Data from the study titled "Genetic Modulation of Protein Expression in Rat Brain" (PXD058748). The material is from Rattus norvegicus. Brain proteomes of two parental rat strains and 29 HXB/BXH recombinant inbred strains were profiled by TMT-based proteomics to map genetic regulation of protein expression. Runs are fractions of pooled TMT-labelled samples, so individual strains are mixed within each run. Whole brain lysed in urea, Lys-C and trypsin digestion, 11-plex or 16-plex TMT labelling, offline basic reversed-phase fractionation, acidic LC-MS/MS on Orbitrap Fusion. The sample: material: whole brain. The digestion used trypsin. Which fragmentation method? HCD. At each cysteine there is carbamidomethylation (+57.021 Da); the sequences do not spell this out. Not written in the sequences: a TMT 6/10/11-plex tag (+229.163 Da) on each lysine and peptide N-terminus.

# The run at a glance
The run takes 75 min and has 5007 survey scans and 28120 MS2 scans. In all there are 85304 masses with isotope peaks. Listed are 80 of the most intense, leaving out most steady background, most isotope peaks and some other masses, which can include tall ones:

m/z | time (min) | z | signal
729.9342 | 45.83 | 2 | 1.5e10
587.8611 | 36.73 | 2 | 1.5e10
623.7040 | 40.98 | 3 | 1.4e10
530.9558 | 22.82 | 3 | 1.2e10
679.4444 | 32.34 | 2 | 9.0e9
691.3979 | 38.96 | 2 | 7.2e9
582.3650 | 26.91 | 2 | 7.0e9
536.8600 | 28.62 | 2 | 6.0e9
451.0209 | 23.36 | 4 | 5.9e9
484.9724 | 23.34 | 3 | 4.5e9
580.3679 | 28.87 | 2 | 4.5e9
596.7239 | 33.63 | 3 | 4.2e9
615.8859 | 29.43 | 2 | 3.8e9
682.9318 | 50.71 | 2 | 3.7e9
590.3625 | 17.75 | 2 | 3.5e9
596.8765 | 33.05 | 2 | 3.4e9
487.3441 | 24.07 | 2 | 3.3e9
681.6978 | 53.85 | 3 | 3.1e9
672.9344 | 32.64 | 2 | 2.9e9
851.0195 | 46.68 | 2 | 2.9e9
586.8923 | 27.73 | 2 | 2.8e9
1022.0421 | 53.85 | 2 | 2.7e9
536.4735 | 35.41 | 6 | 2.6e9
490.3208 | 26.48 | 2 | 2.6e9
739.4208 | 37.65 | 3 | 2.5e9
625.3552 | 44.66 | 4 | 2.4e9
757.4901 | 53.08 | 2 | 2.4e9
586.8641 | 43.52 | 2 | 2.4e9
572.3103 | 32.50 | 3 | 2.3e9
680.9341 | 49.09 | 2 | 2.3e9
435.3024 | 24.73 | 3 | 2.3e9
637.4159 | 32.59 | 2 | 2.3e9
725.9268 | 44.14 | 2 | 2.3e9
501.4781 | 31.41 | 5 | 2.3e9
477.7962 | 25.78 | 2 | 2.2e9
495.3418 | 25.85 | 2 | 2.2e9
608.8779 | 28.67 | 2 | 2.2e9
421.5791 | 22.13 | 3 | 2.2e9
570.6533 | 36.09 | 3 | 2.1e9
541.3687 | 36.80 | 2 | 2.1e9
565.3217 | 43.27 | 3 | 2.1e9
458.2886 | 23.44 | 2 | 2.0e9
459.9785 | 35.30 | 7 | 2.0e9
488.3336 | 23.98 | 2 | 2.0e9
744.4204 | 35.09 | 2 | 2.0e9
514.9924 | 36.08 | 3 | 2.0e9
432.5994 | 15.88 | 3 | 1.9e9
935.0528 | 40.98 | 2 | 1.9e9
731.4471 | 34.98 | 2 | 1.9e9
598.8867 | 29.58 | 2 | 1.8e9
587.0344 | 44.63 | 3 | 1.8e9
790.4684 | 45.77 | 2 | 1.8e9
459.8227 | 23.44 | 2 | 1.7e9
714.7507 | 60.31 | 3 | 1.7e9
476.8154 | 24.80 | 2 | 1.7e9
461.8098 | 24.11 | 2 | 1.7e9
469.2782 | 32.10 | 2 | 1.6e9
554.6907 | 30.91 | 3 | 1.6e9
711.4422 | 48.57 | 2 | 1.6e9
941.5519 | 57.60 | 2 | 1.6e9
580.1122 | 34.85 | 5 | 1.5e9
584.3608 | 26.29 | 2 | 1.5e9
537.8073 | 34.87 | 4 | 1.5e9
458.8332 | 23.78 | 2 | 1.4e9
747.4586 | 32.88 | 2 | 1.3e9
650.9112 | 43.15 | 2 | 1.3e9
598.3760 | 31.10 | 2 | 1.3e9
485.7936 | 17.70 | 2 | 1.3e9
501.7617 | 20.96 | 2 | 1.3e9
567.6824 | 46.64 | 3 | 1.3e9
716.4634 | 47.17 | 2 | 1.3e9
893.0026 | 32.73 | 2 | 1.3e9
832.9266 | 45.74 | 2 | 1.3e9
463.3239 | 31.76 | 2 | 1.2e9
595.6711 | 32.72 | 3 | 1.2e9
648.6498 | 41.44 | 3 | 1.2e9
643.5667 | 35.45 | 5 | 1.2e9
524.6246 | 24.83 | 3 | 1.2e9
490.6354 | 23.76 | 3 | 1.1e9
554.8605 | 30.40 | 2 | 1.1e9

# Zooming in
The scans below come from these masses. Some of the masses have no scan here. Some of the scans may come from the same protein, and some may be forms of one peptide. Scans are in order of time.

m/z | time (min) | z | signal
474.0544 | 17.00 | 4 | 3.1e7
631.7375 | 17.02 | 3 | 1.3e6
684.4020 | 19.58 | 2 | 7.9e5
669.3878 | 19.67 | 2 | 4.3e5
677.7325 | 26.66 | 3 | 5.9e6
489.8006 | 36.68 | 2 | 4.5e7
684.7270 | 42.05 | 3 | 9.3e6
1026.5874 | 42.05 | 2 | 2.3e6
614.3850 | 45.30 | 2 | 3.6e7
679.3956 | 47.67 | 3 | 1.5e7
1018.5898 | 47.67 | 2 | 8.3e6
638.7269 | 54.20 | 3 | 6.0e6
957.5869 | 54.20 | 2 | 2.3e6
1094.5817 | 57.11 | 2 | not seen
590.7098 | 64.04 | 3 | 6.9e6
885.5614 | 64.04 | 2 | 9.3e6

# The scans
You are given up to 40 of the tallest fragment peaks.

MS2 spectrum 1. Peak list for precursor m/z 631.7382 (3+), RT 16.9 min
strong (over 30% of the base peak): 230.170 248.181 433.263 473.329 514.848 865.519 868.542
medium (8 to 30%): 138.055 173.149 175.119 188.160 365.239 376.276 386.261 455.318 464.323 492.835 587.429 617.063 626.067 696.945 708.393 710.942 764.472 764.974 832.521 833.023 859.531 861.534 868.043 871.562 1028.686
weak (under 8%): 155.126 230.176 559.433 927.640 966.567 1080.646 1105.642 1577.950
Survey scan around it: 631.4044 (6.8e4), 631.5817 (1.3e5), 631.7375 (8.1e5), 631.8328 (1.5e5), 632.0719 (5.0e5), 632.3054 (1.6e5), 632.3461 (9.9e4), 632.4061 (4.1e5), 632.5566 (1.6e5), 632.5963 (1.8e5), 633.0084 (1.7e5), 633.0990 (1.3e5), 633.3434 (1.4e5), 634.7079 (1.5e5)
Peptide candidates:
  KYDTPKPK (prob. 0.99)
Source protein: Translocon-associated protein subunit beta (Ssr2, F7F8A8)
Ions assigned:
y1: 376.276
y2: 473.329
y4: 927.640
y4++: 464.323
y5: 1028.686
y5++: 514.848
b1: 587.429
b3: 865.519
b3++: 433.263
b4: 966.567
b6++: 710.942
y2-H2O: 455.318
a1: 559.433
prec-NH3+++: 626.067
tag ion: 230.170

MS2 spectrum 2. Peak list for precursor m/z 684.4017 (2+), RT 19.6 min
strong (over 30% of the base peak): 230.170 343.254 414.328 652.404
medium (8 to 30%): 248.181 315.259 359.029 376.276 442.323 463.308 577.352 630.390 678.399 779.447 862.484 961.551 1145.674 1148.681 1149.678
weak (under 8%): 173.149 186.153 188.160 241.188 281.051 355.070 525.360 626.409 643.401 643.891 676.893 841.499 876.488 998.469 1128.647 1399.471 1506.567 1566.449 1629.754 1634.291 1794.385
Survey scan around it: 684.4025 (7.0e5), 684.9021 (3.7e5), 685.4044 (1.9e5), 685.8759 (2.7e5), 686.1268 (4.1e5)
Peptide candidates:
  LVM(ox)TTNSK (prob. 0.99)
Source protein: Similar to RIKEN cDNA 9330182L06 (Predicted), isoform CRA_a (Elapor2, A6K224)
Ions assigned:
y1: 376.276
y2: 463.308
y3: 577.352
y4: 678.399
y5: 779.447
b1: 343.254
b2: 442.323
y6-CH4SO: 862.484
y7-CH4SO: 961.551
b3-CH4SO: 525.360
b4-CH4SO: 626.409
b6-CH4SO: 841.499
a1: 315.259
a2: 414.328
prec-CH4SO++: 652.404
tag ion: 230.170

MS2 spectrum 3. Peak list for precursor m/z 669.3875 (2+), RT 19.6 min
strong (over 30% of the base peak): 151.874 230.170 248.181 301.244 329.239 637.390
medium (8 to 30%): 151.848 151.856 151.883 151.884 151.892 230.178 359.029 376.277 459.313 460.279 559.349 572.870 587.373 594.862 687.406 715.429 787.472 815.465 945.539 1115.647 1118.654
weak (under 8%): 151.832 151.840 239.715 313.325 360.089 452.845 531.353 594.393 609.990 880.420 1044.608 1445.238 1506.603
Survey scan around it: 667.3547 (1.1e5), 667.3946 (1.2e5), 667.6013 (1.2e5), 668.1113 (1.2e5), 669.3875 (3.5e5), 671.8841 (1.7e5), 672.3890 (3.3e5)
Peptide candidates:
  VMVQQM(ox)K (prob. 0.99)
Source protein: Inactive phospholipase C-like protein 1 (Plcl1, Q62688)
Ions assigned:
y1: 376.277
b1: 329.239
b2: 460.279
b3: 559.349
b4: 687.406
b5: 815.465
y2-CH4SO: 459.313
y3-CH4SO: 587.373
y4-CH4SO: 715.429
y6-CH4SO: 945.539
a1: 301.244
a3: 531.353
a5: 787.472
prec-CH4SO++: 637.390
tag ion: 230.170

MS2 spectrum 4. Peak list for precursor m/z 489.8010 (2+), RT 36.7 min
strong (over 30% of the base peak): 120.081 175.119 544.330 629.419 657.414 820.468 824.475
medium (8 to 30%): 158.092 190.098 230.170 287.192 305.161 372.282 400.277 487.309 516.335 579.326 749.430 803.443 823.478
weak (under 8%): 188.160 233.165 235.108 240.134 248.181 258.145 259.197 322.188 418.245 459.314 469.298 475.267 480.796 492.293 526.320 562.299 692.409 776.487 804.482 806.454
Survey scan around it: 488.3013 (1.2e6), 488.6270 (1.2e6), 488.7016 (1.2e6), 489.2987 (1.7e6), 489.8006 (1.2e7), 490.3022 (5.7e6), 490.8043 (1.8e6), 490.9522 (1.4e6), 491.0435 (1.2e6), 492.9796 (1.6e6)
Peptide candidates:
  GLSGLFR (prob. 0.99)
Source protein: Tripartite motif-containing protein 46 (Trim46, A0A0G2JXN2)
Ions assigned:
y1: 175.119
y2: 322.188
y4: 492.293
y5: 579.326
y6: 692.409
b1: 287.192
b2: 400.277
b3: 487.309
b4: 544.330
b5: 657.414
b6: 804.482
y1-NH3: 158.092
y2-NH3: 305.161
y3-NH3: 418.245
y4-NH3: 475.267
y5-NH3: 562.299
b3-H2O: 469.298
b4-H2O: 526.320
a1: 259.197
a2: 372.282
a3: 459.314
a4: 516.335
a5: 629.419
a6: 776.487
prec-H2O++: 480.796
internal LSG-H2O: 240.134
internal LSG: 258.145
F immonium: 120.081
tag ion: 230.170

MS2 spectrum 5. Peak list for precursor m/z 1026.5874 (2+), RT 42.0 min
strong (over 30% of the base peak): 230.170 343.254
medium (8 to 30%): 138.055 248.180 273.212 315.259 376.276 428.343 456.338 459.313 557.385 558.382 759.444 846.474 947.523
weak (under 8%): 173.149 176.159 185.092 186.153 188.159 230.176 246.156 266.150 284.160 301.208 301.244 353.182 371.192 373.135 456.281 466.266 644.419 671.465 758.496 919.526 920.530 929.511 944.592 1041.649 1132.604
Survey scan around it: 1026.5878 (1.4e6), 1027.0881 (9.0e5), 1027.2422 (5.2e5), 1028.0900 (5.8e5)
Peptide candidates:
  LITSDSTPSVSLVM(ox)K (prob. 0.99)
Source protein: Inactive phospholipase C-like protein 1 (Plcl1, Q62688)
Ions assigned:
y1: 376.276
b1: 343.254
b2: 456.338
b3: 557.385
b4: 644.419
b5: 759.444
b6: 846.474
b7: 947.523
y2-CH4SO: 459.313
y3-CH4SO: 558.382
y4-CH4SO: 671.465
y5-CH4SO: 758.496
y7-CH4SO: 944.592
y8-CH4SO: 1041.649
b7-H2O: 929.511
a1: 315.259
a2: 428.343
a7: 919.526
internal PS: 185.092
internal PSV-H2O: 266.150
internal PSV: 284.160
internal PSVS: 371.192
tag ion: 230.170

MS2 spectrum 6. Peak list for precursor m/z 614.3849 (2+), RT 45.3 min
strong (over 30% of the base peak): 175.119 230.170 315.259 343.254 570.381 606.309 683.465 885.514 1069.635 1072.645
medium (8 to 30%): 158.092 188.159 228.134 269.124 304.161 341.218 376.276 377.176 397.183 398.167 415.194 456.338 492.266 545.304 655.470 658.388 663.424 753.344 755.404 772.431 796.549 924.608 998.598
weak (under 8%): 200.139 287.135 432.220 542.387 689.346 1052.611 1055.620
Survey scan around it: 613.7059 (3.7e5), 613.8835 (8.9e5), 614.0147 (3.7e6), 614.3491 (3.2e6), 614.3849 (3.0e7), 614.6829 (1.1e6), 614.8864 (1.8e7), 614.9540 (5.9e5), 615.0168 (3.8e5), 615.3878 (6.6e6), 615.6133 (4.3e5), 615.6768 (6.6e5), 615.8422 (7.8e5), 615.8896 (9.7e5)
Peptide candidates:
  LINLLQER (prob. 0.60)
  IINIIQER (prob. 0.35)
Source protein: Sperm antigen with calponin homology and coiled-coil domains 1 (Specc1, A0A0G2K5D7)
Ions assigned (top candidate):
y1: 175.119
y2: 304.161
y3: 432.220
y4: 545.304
y5: 658.388
y6: 772.431
y7: 885.514
b1: 343.254
b2: 456.338
b3: 570.381
b4: 683.465
b5: 796.549
b6: 924.608
y1-NH3: 158.092
y2-NH3: 287.135
y3-NH3: 415.194
y6-NH3: 755.404
a1: 315.259
a3: 542.387
a4: 655.470
internal IN-CO: 200.139
internal IN: 228.134
internal INL: 341.218
tag ion: 230.170

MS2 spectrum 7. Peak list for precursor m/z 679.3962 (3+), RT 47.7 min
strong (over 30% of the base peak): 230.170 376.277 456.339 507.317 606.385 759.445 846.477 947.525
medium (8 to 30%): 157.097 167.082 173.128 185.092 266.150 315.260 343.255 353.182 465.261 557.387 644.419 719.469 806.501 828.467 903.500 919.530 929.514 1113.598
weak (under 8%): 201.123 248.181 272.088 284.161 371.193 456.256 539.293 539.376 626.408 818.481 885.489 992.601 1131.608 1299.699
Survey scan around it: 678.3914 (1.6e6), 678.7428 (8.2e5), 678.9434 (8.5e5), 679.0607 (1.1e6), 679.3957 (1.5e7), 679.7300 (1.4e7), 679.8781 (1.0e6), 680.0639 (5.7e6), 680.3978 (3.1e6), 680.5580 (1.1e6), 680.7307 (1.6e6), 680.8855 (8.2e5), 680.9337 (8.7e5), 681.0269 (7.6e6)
Compared with scan 5, the neutral mass is about 15.99 Da lighter. The peaks in common include that scan's b1, b2, b3, b4, b5, b6, b7 and y1.
Peptide candidates:
  LITSDSTPSVSLVMK (prob. 0.99)
Source protein: Inactive phospholipase C-like protein 1 (Plcl1, Q62688)
Ions assigned:
y1: 376.277
y2: 507.317
y3: 606.385
y4: 719.469
y5: 806.501
y7: 992.601
b1: 343.255
b2: 456.339
b3: 557.387
b4: 644.419
b5: 759.445
b6: 846.477
b7: 947.525
b9: 1131.608
b3-H2O: 539.376
b4-H2O: 626.408
b6-H2O: 828.467
b7-H2O: 929.514
b9-H2O: 1113.598
b11-H2O: 1299.699
a1: 315.260
a6: 818.481
a7: 919.530
internal PS-CO: 157.097
internal PS-H2O: 167.082
internal SL-CO: 173.128
internal PS: 185.092
internal SL: 201.123
internal PSV-H2O: 266.150
internal PSV: 284.161
internal PSVS: 371.193
tag ion: 230.170

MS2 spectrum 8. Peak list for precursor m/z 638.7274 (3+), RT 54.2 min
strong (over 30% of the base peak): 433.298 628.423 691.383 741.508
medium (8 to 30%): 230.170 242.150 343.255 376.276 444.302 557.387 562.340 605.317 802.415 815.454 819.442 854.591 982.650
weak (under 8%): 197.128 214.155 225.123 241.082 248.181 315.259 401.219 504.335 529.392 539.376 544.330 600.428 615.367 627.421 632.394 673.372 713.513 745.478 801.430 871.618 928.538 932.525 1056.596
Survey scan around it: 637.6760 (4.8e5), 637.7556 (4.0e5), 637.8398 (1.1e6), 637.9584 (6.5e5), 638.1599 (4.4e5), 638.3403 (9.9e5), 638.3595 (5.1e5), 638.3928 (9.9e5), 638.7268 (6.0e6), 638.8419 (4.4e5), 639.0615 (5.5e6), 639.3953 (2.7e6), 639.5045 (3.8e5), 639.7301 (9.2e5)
Peptide candidates:
  ITIAILQLQEEGK (prob. 0.99)
Source protein: Glutamate receptor ionotropic, kainate 2 (Grik2, P42260) (or a close relative)
Ions assigned:
y1: 376.276
y2: 433.298
y3: 562.340
y4: 691.383
y5: 819.442
y6: 932.525
b1: 343.255
b2: 444.302
b3: 557.387
b4: 628.423
b5: 741.508
b6: 854.591
b7: 982.650
y3-H2O: 544.330
y4-H2O: 673.372
y5-H2O: 801.430
y5-NH3: 802.415
y5-H2O++: 401.219
b3-H2O: 539.376
a1: 315.259
a3: 529.392
a4: 600.428
a5: 713.513
internal LQ-CO: 214.155
internal LQ: 242.150
tag ion: 230.170

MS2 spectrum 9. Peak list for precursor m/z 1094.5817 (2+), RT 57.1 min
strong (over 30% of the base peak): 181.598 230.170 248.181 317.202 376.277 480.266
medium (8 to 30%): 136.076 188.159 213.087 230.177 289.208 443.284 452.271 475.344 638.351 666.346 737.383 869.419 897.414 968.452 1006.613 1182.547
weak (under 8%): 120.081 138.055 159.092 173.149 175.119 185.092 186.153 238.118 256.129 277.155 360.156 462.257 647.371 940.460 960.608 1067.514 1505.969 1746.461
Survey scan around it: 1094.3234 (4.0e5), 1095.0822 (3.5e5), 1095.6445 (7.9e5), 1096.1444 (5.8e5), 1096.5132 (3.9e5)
Peptide candidates:
  SYWACAVDPASYLVK (prob. 0.99)
Source protein: Tripartite motif-containing protein 46 (Trim46, A0A0G2JXN2)
Ions assigned:
y1: 376.277
y2: 475.344
y7: 1006.613
b1: 317.202
b2: 480.266
b3: 666.346
b4: 737.383
b5: 897.414
b6: 968.452
b7: 1067.514
b8: 1182.547
b2-H2O: 462.257
a1: 289.208
a2: 452.271
a3: 638.351
a5: 869.419
a6: 940.460
internal DP-CO: 185.092
internal DP: 213.087
internal PAS-H2O: 238.118
internal PAS: 256.129
internal YL: 277.155
Y immonium: 136.076
W immonium: 159.092
tag ion: 230.170

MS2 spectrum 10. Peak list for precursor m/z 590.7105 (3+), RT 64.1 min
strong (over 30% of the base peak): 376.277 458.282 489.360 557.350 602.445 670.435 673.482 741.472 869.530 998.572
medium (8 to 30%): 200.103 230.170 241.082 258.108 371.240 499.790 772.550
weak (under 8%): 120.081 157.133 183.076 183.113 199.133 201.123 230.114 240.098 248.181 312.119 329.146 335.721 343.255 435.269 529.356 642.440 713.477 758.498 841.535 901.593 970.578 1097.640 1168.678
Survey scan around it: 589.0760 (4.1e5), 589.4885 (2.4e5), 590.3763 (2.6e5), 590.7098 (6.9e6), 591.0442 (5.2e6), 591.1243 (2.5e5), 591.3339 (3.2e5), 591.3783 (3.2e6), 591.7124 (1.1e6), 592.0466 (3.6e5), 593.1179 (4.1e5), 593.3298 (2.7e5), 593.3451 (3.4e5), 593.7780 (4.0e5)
Peptide candidates:
  LDVLAQEVALLK (prob. 0.99)
Source protein: Ribosomal RNA-processing protein 42 (Exosc7, A0ABK0M8G9)
Ions assigned:
y1: 376.277
y2: 489.360
y3: 602.445
y4: 673.482
y5: 772.550
y6: 901.593
b1: 343.255
b2: 458.282
b3: 557.350
b4: 670.435
b5: 741.472
b6: 869.530
b7: 998.572
b8: 1097.640
b9: 1168.678
a3: 529.356
a4: 642.440
a5: 713.477
a6: 841.535
a7: 970.578
internal AQ: 200.103
internal QE-CO: 230.114
internal QE-H2O: 240.098
internal QE: 258.108
internal AQE: 329.146
tag ion: 230.170

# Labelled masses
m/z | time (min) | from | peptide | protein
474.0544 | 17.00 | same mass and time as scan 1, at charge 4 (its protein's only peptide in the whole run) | KYDTPKPK | Ssr2 (rests on one peptide)
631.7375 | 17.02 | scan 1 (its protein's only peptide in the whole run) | KYDTPKPK | Ssr2 (rests on one peptide)
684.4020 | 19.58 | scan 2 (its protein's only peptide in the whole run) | LVM(ox)TTNSK | Elapor2 (rests on one peptide)
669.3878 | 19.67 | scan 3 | VMVQQM(ox)K | Plcl1
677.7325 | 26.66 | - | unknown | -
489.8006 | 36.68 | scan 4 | GLSGLFR | Trim46
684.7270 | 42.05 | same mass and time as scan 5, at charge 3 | LITSDSTPSVSLVM(ox)K | Plcl1
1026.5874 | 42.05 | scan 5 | LITSDSTPSVSLVM(ox)K | Plcl1
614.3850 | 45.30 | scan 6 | LINLLQER (I or L uncertain) | Specc1
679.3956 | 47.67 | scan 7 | LITSDSTPSVSLVMK | Plcl1
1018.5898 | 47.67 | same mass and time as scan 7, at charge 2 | LITSDSTPSVSLVMK | Plcl1
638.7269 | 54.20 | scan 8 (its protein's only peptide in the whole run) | ITIAILQLQEEGK | Grik2 (or a close relative) (rests on one peptide)
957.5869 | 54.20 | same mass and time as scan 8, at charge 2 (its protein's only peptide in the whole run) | ITIAILQLQEEGK | Grik2 (or a close relative) (rests on one peptide)
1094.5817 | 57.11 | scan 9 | SYWACAVDPASYLVK | Trim46
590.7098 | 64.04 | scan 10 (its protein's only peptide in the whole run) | LDVLAQEVALLK | Exosc7 (rests on one peptide)
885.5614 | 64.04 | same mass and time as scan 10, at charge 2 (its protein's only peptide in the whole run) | LDVLAQEVALLK | Exosc7 (rests on one peptide)

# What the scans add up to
- Scans 3, 5 and 7: 2 peptides of Inactive phospholipase C-like protein 1 (Plcl1, Q62688). These scans cover residues 503-509 and 935-949 of its 1096 residues.
- Scans 4 and 9: 2 peptides of Tripartite motif-containing protein 46 (Trim46, A0A0G2JXN2). These scans cover residues 143-149 and 592-606 of its 759 residues.